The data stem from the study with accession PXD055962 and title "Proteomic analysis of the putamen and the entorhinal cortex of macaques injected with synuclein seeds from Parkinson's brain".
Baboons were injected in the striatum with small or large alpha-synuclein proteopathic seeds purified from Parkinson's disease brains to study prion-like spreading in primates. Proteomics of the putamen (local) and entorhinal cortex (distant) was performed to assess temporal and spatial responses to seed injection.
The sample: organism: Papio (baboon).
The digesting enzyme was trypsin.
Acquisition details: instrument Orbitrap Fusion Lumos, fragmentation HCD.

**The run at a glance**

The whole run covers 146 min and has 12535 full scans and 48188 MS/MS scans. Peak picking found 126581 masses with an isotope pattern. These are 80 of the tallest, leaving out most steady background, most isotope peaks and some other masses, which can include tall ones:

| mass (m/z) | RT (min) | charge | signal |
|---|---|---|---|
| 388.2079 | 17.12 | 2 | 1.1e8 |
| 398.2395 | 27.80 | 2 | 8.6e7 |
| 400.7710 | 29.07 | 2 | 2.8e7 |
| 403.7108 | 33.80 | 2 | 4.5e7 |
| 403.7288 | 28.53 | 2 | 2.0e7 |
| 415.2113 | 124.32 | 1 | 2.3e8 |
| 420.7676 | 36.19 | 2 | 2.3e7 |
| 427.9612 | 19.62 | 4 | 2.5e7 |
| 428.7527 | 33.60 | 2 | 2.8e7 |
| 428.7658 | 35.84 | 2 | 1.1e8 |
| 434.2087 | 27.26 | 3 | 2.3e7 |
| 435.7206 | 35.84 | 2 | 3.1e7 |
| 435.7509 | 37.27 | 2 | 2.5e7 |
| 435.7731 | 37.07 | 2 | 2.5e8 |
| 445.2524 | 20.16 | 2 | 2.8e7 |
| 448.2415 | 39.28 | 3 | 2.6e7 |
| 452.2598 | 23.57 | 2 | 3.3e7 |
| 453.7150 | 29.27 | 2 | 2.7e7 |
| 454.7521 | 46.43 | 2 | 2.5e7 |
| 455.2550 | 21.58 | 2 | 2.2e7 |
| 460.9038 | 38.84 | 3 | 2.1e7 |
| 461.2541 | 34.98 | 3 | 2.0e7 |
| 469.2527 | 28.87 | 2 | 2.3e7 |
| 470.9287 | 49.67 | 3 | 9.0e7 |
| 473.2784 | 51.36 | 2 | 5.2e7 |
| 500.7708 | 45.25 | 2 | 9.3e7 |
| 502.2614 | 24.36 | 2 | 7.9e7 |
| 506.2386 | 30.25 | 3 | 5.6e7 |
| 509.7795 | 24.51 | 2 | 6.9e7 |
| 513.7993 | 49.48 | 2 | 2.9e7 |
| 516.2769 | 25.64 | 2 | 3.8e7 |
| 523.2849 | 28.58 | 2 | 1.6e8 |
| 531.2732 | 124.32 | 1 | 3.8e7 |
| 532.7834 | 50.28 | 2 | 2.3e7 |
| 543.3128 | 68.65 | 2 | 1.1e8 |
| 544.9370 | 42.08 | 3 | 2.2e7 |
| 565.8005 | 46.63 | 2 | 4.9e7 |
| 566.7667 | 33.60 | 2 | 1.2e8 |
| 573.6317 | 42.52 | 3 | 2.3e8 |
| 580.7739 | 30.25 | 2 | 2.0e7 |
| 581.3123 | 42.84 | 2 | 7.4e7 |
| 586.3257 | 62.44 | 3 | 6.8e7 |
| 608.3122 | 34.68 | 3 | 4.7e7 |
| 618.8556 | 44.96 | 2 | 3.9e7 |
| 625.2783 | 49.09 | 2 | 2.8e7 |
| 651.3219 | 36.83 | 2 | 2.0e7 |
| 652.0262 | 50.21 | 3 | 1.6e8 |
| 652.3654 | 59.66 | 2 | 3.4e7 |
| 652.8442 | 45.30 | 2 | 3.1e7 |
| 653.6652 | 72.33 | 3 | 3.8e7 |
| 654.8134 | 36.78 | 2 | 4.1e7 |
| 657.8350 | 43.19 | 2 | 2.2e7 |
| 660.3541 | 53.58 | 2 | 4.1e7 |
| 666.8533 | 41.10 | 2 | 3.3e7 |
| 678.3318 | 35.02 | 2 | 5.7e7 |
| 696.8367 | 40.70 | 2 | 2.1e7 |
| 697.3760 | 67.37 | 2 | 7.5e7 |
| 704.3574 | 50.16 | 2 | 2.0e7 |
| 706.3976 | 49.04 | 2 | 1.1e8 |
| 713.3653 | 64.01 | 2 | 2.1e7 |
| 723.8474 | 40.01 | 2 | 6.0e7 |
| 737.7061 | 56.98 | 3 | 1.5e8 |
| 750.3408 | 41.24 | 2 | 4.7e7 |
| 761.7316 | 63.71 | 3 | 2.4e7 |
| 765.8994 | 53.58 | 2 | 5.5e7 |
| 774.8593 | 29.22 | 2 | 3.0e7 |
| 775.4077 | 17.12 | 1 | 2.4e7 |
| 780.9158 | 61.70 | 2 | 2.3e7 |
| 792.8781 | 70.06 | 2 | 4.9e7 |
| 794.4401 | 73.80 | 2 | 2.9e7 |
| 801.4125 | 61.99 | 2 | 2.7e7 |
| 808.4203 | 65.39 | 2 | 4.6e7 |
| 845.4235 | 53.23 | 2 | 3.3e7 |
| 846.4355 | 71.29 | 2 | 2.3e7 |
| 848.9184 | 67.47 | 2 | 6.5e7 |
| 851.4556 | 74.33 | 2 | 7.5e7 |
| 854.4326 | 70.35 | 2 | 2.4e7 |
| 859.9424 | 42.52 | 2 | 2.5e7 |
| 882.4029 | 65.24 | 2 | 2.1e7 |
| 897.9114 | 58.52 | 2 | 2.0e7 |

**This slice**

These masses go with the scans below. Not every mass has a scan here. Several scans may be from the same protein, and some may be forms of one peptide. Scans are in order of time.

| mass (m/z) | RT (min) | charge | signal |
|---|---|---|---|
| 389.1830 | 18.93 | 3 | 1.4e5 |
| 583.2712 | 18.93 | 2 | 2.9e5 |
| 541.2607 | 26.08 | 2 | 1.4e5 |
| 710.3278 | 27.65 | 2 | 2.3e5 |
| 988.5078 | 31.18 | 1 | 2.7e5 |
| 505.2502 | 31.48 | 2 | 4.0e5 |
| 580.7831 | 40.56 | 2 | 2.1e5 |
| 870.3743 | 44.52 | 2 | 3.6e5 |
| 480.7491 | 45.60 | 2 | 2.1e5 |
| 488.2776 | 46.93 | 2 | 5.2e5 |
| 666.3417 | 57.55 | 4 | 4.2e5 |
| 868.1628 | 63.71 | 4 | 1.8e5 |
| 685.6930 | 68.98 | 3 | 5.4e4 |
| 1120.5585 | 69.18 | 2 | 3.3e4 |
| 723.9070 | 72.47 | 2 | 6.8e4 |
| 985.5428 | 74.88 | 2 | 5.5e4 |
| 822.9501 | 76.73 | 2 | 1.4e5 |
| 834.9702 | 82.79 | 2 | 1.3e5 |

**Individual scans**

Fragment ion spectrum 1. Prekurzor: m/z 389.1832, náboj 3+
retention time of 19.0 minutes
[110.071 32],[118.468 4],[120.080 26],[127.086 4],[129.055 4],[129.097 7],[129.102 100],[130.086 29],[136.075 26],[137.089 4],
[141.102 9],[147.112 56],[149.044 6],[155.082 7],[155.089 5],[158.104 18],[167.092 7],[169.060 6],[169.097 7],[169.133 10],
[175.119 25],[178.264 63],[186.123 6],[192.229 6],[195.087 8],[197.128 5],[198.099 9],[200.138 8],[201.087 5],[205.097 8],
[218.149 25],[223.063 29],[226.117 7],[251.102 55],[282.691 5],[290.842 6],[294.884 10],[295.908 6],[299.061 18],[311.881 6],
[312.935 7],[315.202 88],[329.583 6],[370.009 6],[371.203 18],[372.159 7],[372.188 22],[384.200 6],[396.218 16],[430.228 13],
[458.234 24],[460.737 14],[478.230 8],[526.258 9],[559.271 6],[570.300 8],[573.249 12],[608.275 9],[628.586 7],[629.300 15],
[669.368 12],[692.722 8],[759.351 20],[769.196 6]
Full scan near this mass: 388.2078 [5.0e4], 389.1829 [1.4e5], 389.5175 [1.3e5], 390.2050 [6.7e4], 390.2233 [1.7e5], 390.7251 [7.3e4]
Identified fragments: 147.112: y1 +K, 218.149: y2 +A, 315.202: y3 +P, 158.104: y3++, 430.228: y4 +D, 559.271: y5 +E, 759.351: y7 +AE, 478.230: b4, 129.102: y1-H2O, 130.086: y1-NH3, 200.138: y2-H2O, 251.102: a2, 136.075: Imm-Y
Ranked matches:
1. DYKAEEDPAK (prob. 0.99)

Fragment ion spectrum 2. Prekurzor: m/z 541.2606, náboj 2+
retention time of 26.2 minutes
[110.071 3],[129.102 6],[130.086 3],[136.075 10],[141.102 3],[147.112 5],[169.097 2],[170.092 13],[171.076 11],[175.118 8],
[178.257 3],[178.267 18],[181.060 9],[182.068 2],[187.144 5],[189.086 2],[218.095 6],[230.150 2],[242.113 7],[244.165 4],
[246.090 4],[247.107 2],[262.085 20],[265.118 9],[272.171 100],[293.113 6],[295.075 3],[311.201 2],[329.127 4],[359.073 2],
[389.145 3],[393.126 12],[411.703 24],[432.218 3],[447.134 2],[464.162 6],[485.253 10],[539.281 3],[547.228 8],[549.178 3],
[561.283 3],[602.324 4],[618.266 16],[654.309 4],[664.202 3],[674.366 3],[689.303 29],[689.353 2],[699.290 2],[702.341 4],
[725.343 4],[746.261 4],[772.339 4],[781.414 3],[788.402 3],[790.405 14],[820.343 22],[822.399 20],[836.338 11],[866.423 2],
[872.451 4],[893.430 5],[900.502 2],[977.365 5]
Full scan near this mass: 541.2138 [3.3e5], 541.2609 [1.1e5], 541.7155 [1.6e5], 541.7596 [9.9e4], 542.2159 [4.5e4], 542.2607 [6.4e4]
Identified fragments: 147.112: y1 +K, 539.281: y5, 654.309: y6 +N[Deamidated], 725.343: y7 +A, 822.399: y8 +P, 411.703: y8++, 893.430: y9 +A, 189.086: b2 +ST, 129.102: y1-H2O, 130.086: y1-NH3, 171.076: b2-H2O, 242.113: b3-H2O
Ranked matches:
1. STAPAN[Deamidated]FSSAK (prob. 0.99)

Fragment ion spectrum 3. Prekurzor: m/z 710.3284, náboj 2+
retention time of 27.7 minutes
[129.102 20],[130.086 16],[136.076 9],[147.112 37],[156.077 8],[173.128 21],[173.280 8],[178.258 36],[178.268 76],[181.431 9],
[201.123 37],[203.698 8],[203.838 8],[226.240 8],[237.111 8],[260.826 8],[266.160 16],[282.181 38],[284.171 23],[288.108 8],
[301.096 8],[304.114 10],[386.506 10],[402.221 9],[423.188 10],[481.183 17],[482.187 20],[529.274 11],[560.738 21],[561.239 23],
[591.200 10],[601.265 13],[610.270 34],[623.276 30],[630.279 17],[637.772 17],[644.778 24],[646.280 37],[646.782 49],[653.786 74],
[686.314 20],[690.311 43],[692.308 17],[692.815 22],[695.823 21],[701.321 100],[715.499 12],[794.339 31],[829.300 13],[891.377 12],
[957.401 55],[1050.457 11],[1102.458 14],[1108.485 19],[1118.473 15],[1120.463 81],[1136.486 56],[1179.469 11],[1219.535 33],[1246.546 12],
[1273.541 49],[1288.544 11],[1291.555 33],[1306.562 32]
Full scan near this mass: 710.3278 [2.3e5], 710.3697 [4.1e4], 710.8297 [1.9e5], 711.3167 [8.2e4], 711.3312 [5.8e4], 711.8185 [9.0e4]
Identified fragments: 147.112: y1 +K, 284.171: y2 +H, 529.274: y5 +ASS, 794.339: y7 +NE[Cation:Na], 957.401: y8 +Y, 1120.463: y9 +Y, 560.738: y9++, 1219.535: y10 +V, 610.270: y10++, 1306.562: y11 +S, 653.786: y11++, 201.123: b2 +IS, 891.377: b7, 1136.486: b10 +ASS, 1273.541: b11 +H, 129.102: y1-H2O, 130.086: y1-NH3, 266.160: y2-H2O, 1102.458: y9-H2O, 601.265: y10-H2O++, 1288.544: y11-H2O, 644.778: y11-H2O++, 282.181: b3-H2O, 1118.473: b10-H2O, 173.128: a2, 1108.485: a10, 701.321: p-H2O++, 136.076: Imm-Y, 561.239: y9++ isotope
Ranked matches:
1. ISVYYNEASSHK with a sodium ion in place of a proton (+21.982 Da) (unlocalised) (prob. 0.90)

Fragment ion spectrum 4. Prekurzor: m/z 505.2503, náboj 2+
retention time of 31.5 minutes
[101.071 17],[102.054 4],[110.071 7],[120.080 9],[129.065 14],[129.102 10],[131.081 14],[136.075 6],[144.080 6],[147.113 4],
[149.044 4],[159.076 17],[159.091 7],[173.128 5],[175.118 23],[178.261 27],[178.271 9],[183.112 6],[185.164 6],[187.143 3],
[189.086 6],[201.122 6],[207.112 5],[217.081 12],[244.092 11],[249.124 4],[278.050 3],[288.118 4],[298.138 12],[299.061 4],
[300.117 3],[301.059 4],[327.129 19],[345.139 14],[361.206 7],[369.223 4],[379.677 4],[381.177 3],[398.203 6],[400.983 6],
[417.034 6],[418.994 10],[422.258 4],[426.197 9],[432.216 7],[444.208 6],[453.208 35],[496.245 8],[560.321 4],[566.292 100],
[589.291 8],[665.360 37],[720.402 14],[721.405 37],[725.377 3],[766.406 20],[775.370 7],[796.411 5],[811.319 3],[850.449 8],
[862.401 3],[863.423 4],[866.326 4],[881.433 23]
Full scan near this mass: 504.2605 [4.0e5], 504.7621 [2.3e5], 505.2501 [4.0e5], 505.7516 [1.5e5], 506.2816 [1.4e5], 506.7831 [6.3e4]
Identified fragments: 175.118: y1 +R, 453.208: y3 +YD, 566.292: y4 +I, 665.360: y5 +V, 766.406: y6 +T, 881.433: y7 +D, 129.065: b2 +GA, 244.092: b3 +D, 345.139: b4 +T, 444.208: b5 +V, 863.423: y7-H2O, 432.216: y7-H2O++, 327.129: b4-H2O, 426.197: b5-H2O, 101.071: a2, 496.245: p-H2O++, 173.128: TV-CO internal, 183.112: TV-H2O internal, 189.086: DT-CO internal, 201.122: TV internal, 217.081: DT internal, 288.118: ADT internal, 136.075: Imm-Y
Ranked matches:
1. GADTVIYDR (prob. 0.99)

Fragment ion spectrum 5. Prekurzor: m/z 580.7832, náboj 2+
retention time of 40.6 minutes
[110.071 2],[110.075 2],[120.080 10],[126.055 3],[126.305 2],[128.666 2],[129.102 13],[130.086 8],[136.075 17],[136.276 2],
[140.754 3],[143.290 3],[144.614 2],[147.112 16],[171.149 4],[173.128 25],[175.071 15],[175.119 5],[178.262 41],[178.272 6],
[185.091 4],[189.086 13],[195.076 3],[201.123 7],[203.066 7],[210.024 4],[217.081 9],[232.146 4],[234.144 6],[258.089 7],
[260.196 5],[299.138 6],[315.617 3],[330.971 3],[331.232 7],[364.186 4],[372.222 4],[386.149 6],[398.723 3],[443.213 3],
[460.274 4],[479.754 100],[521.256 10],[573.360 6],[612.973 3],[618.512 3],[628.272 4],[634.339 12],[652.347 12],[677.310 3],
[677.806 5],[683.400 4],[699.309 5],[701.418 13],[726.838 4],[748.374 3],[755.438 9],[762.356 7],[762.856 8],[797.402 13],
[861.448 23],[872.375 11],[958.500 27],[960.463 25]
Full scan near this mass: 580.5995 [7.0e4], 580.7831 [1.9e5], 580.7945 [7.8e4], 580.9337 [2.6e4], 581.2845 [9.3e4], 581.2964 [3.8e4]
Identified fragments: 147.112: y1 +K, 260.196: y2 +L, 331.232: y3 +A, 460.274: y4 +E, 573.360: y5 +L, 701.418: y6 +Q, 861.448: y7 +C[Carbamidomethyl], 958.500: y8 +P, 479.754: y8++, 203.066: b2 +DS, 129.102: y1-H2O, 130.086: y1-NH3, 175.071: a2, 386.149: PC[Carbamidomethyl]Q internal, 628.272: PC[Carbamidomethyl]QLE internal, 699.309: PC[Carbamidomethyl]QLEA internal
Ranked matches:
1. DSPC[Carbamidomethyl]QLEALK (prob. 0.99)
Probable second peptide in the scan: SIYYITGESK [z=2] - 201.123: b2, 234.144: y2, 364.186: b3, 521.256: y5, 634.339: y6, 797.402: y7, 960.463: y8

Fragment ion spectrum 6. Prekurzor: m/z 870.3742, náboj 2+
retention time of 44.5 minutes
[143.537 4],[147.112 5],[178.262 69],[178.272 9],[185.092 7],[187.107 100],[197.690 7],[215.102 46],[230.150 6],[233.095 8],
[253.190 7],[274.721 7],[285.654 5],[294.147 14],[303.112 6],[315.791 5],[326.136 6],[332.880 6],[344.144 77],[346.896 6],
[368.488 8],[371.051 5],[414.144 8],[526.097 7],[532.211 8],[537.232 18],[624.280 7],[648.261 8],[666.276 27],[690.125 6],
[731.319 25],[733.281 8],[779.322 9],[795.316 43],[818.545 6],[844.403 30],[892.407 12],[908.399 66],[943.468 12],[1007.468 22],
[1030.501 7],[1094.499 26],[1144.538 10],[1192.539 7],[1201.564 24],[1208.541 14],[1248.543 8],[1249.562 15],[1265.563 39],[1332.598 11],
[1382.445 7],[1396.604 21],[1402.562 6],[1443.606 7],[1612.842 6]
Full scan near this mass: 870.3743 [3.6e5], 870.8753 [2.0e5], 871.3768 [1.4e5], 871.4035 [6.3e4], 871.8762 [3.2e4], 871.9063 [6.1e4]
Identified fragments: 147.112: y1 +K, 294.147: y2 +M[Oxidation], 537.232: y4 +NE, 666.276: y5 +E, 795.316: y6 +E, 908.399: y7 +I, 1007.468: y8 +V, 1094.499: y9 +S, 1208.541: y10 +N, 1265.563: y11 +G, 1396.604: y12 +M, 215.102: b2 +DV, 344.144: b3 +E, 532.211: b5 +MG, 733.281: b7 +NS, 230.150: y2-CH4SO, 648.261: y5-H2O, 731.319: y6-CH4SO, 844.403: y7-CH4SO, 943.468: y8-CH4SO, 1030.501: y9-CH4SO, 1144.538: y10-CH4SO, 1201.564: y11-CH4SO, 1248.543: y11-NH3, 624.280: y11-H2O++, 1332.598: y12-CH4SO, 326.136: b3-H2O, 187.107: a2, 303.112: MGN internal
Ranked matches:
1. DVEMGNSVIEENEM[Oxidation]K (prob. 0.99)

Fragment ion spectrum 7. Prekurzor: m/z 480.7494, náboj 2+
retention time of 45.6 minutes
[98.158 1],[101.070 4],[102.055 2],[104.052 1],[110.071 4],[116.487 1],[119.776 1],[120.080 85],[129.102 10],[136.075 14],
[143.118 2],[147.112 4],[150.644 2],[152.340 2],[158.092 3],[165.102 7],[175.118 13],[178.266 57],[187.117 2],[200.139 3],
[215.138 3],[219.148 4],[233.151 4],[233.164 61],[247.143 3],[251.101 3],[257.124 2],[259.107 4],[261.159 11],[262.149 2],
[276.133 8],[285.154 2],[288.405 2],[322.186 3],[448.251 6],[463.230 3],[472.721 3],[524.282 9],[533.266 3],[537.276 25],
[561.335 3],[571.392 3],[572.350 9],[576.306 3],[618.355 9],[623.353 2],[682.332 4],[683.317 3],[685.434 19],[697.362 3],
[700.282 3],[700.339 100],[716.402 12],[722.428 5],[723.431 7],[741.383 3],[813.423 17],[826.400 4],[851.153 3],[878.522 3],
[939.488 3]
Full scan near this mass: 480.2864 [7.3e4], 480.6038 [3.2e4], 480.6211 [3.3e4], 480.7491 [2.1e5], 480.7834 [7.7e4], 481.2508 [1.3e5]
Identified fragments: 175.118: y1 +R, 322.186: y2 +F, 537.276: y4 +SQ, 700.339: y5 +Y, 813.423: y6 +L, 261.159: b2 +FL, 158.092: y1-NH3, 682.332: y5-H2O, 683.317: y5-NH3, 233.164: a2, 251.101: YS internal, 276.133: QF internal, 101.070: Imm-Q, 120.080: Imm-F, 136.075: Imm-Y
Ranked matches:
1. FLYSQFR (prob. 0.98)

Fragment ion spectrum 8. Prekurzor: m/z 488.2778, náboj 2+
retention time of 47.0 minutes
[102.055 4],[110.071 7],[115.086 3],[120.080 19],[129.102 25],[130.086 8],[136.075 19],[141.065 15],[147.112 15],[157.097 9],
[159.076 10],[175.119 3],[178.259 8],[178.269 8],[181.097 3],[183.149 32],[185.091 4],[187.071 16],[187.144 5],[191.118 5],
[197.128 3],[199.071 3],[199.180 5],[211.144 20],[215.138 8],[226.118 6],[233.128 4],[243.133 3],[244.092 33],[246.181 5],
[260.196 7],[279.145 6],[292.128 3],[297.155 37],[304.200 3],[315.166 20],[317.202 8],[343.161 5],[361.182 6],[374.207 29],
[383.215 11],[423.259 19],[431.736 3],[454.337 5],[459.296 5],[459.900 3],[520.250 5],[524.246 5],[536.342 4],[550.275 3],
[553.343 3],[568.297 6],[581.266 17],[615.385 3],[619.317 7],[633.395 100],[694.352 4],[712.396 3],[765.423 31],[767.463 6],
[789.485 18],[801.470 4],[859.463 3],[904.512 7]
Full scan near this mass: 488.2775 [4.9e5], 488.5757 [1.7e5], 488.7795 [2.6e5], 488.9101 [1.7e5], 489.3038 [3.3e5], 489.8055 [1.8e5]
Identified fragments: 147.112: y1 +K, 260.196: y2 +L, 423.259: y3 +Y, 536.342: y4 +I, 633.395: y5 +P, 317.202: y5++, 789.485: y7 +GV, 904.512: y8 +D, 187.071: b2 +AD, 244.092: b3 +G, 343.161: b4 +V, 129.102: y1-H2O, 130.086: y1-NH3, 159.076: a2, 315.166: a4, 374.207: PIY internal, 136.075: Imm-Y
Ranked matches:
1. ADGVPIYLK (prob. 0.99)
Probable second peptide in the scan: KLVIPSELGYGER [z=3] - 175.119: y1, 361.182: y3, 454.337: b4, 524.246: y4, 581.266: y5, 694.352: y6, 767.463: b7

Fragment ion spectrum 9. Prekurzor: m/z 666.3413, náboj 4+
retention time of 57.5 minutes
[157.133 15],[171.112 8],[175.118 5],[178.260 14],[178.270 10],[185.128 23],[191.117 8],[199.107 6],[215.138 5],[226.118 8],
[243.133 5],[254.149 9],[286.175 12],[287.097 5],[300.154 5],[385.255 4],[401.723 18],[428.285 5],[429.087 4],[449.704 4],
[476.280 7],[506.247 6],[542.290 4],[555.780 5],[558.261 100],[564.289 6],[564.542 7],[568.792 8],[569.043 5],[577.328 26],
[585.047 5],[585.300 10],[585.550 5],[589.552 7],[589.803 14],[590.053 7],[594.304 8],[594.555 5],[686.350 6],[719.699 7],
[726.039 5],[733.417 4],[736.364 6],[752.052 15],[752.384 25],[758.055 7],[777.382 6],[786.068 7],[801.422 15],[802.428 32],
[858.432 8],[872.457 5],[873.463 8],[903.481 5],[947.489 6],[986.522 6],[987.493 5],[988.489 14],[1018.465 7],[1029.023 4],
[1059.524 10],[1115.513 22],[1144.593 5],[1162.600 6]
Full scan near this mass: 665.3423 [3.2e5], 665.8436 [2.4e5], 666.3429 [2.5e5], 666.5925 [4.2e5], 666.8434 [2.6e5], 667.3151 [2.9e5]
Identified fragments: no assignments
Ranked matches: no reliable match

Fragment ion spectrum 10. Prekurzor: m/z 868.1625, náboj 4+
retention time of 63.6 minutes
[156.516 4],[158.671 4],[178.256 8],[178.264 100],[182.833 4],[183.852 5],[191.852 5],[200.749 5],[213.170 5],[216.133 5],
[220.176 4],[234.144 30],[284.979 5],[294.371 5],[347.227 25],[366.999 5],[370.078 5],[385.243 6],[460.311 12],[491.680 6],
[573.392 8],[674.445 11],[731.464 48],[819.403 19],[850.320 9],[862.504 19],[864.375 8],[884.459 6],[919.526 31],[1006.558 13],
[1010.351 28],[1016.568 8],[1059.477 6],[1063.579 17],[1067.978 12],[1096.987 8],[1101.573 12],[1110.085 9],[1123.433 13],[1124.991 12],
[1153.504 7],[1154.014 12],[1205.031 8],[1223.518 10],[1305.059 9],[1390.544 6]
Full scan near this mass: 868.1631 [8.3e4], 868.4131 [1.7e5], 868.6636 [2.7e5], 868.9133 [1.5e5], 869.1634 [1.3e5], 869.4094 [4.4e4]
Identified fragments: 234.144: y2 +SK, 347.227: y3 +I, 460.311: y4 +L, 573.392: y5 +L, 674.445: y6 +T, 731.464: y7 +G, 862.504: y8 +M, 919.526: y9 +G, 1006.558: y10 +S, 1063.579: y11 +G, 850.320: b7, 1010.351: b8 +C[Carbamidomethyl], 1123.433: b9 +L, 1067.978: b18++, 1124.991: b20++ +GG, 1153.504: b21++ +G, 216.133: y2-H2O, 385.243: GTLL internal, 1154.014: b21++ isotope
Ranked matches:
1. KESE[Methyl]SC[Carbamidomethyl]DC[Carbamidomethyl]LQGFQLTHSLGGGTGSGMGTLLISK (prob. 0.25)
2. KE[Methyl]SESC[Carbamidomethyl]DC[Carbamidomethyl]LQGFQLTHSLGGGTGSGMGTLLISK (prob. 0.25)
3. KESESC[Carbamidomethyl]D[Methyl]C[Carbamidomethyl]LQGFQLTHSLGGGTGSGMGTLLISK (prob. 0.20)
4. K[Methyl]ESESC[Carbamidomethyl]DC[Carbamidomethyl]LQGFQLTHSLGGGTGSGMGTLLISK (prob. 0.15)
Positional isomers that this scan does not fully resolve.

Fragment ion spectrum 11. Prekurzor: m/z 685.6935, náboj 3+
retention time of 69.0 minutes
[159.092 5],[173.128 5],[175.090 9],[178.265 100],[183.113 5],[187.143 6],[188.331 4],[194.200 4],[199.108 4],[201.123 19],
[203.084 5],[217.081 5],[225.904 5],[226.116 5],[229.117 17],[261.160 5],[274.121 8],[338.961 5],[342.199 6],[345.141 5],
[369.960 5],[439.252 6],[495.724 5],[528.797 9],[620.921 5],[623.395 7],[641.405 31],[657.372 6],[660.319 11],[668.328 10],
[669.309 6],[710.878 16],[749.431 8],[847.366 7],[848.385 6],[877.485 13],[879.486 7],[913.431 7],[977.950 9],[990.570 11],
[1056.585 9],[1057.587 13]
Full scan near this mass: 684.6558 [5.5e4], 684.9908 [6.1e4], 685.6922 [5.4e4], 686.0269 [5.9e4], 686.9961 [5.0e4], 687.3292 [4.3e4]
Identified fragments: 749.431: y5, 877.485: y6 +Q, 990.570: y7 +I, 710.878: y12++, 203.084: b2 +MA, 274.121: b3 +A, 175.090: a2
Ranked matches:
1. MAATFIGNSTAIQELFK[Carbamidomethyl]R (prob. 0.30)
2. MAATFIGNSTAIQE[Carbamidomethyl]LFKR (prob. 0.05)
3. something else (prob. 0.65)
Positional isomers that this scan does not fully resolve.

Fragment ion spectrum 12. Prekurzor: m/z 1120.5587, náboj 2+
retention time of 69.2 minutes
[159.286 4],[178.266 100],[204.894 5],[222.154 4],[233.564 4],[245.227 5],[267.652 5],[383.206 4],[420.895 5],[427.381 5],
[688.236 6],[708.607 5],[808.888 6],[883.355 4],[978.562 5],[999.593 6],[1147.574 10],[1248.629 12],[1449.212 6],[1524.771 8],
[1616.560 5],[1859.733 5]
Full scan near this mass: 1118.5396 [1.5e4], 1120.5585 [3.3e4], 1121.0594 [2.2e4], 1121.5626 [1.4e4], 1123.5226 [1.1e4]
Identified fragments: 1147.574: y12, 1248.629: y13 +T, 1524.771: y15 +YL
Ranked matches:
1. LSLQNC[Carbamidomethyl]YLTGAGC[Carbamidomethyl]GVLSGTLR (prob. 0.60)
2. something else (prob. 0.40)

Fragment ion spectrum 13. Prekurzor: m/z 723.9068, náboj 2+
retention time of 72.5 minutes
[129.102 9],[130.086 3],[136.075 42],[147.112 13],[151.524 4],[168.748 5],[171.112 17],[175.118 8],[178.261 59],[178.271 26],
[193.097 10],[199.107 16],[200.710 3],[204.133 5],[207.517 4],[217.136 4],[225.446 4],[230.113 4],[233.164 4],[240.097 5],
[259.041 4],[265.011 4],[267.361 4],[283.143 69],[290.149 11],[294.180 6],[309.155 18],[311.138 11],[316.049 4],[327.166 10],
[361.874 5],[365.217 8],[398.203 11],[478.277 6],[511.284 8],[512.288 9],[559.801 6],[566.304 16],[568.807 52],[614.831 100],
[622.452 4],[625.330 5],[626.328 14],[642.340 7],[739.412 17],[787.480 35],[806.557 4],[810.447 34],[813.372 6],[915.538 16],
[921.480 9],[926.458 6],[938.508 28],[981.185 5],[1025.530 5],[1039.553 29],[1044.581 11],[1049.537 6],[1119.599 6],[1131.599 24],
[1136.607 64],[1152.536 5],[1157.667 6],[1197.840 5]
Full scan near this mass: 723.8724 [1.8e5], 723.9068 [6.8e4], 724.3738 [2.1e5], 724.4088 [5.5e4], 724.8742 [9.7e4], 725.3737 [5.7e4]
Identified fragments: 175.118: y1 +R, 478.277: y4 +GFV, 787.480: y7 +PVL, 915.538: y8 +Q, 1044.581: y9 +E, 1157.667: y10 +L, 290.149: b3 +AAF
Ranked matches:
1. AAFLEQPVLGFVR (prob. 0.90)

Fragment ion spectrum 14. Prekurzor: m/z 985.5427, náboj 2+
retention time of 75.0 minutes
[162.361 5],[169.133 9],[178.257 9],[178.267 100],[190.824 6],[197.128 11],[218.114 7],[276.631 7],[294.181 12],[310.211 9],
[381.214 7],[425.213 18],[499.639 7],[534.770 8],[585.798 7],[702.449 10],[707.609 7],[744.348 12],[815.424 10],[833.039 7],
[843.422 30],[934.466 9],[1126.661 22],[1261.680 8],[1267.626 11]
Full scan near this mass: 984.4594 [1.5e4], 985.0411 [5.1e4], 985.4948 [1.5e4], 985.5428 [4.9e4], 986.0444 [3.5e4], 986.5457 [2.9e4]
Identified fragments: no assignments
Ranked matches: unidentified

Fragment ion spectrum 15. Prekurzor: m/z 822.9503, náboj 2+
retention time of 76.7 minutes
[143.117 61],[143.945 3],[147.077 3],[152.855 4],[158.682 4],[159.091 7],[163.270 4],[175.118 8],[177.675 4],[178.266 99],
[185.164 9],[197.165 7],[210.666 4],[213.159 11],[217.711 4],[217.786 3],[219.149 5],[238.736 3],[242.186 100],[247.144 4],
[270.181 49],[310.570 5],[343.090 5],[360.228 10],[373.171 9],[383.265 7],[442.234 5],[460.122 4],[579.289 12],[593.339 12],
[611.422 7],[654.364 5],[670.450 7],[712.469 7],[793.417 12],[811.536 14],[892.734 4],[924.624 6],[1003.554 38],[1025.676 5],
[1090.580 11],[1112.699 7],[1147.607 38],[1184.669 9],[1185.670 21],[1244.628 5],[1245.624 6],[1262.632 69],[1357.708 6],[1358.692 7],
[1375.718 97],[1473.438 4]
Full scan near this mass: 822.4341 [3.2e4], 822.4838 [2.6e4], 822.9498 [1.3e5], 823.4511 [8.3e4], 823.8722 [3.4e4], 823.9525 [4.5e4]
Identified fragments: no assignments
Ranked matches: none found
A peptide near this m/z would explain some peaks: WDDDSTIVTPIILR [z=2] - 175.118: y1, 611.422: y5, 712.469: y6, 811.536: y7, 924.624: y8, 1025.676: y9, 1112.699: y10

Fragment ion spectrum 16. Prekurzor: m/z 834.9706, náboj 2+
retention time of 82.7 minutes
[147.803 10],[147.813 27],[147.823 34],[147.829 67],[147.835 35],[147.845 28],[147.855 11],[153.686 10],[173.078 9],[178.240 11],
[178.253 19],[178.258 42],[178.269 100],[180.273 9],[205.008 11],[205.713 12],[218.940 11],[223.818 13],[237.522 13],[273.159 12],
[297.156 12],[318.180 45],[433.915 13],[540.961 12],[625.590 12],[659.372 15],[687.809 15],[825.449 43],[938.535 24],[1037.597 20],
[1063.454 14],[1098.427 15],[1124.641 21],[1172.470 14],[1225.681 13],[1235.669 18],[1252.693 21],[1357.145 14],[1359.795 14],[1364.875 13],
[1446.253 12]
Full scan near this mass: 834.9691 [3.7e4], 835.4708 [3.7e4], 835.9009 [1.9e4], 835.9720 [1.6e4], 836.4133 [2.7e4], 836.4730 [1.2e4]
Identified fragments: 825.449: y7, 938.535: y8 +L, 1037.597: y9 +V, 1124.641: y10 +S, 1252.693: y11 +Q, 318.180: b3 +GIF, 1235.669: y11-NH3
Ranked matches:
1. GIFVQSVLPYFVATK (prob. 0.90)

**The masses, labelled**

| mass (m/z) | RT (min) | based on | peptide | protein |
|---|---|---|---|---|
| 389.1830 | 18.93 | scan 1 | DYKAEEDPAK | PITPNA |
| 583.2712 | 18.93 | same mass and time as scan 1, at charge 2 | DYKAEEDPAK | PITPNA |
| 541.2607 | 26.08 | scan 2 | STAPAN[Deamidated]FSSAK | CD47 |
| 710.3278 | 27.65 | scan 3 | ISVYYNEASSHK plus a sodium ion in place of a proton (+21.982 Da), site not determined | a variant or close relative of TUBB4B |
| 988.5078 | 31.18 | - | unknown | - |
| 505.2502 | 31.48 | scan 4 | GADTVIYDR | ATP8A1 |
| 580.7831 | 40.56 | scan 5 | DSPC[Carbamidomethyl]QLEALK | RNH1 |
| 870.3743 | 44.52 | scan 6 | DVEMGNSVIEENEM[Oxidation]K | SLC1A3 |
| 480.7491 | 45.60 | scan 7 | FLYSQFR | ATP8A1 |
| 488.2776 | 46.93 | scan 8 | ADGVPIYLK | COX7A2L |
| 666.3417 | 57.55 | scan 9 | unknown | - |
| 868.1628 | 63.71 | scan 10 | KESE[Methyl]SC[Carbamidomethyl]DC[Carbamidomethyl]LQGFQLTHSLGGGTGSGMGTLLISK (site uncertain) | a variant or close relative of TUBB4B |
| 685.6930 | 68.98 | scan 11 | MAATFIGNSTAIQELFK[Carbamidomethyl]R (only a guess) | a variant or close relative of TUBB4B, if the peptide is right |
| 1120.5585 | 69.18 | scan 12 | LSLQNC[Carbamidomethyl]YLTGAGC[Carbamidomethyl]GVLSGTLR (uncertain) | RNH1, if the peptide is right |
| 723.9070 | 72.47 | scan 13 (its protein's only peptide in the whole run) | AAFLEQPVLGFVR | SLC4A1 (rests on one peptide) |
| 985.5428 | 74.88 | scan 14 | unknown | - |
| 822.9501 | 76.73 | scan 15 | unknown | - |
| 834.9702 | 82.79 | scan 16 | GIFVQSVLPYFVATK | HSD17B12 |

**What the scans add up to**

- Scans 3 and 10: 2 peptides of Tubulin beta chain (TUBB4B, A0A2I3LVF9, Papio anubis) or of its close relatives. Scan 11 may belong here too.
- Scans 4 and 7: 2 peptides of Phospholipid-transporting ATPase (ATP8A1, A0A2I3LYV0, Papio anubis). These scans cover residues 158-164 and 648-656 of its 1239 residues.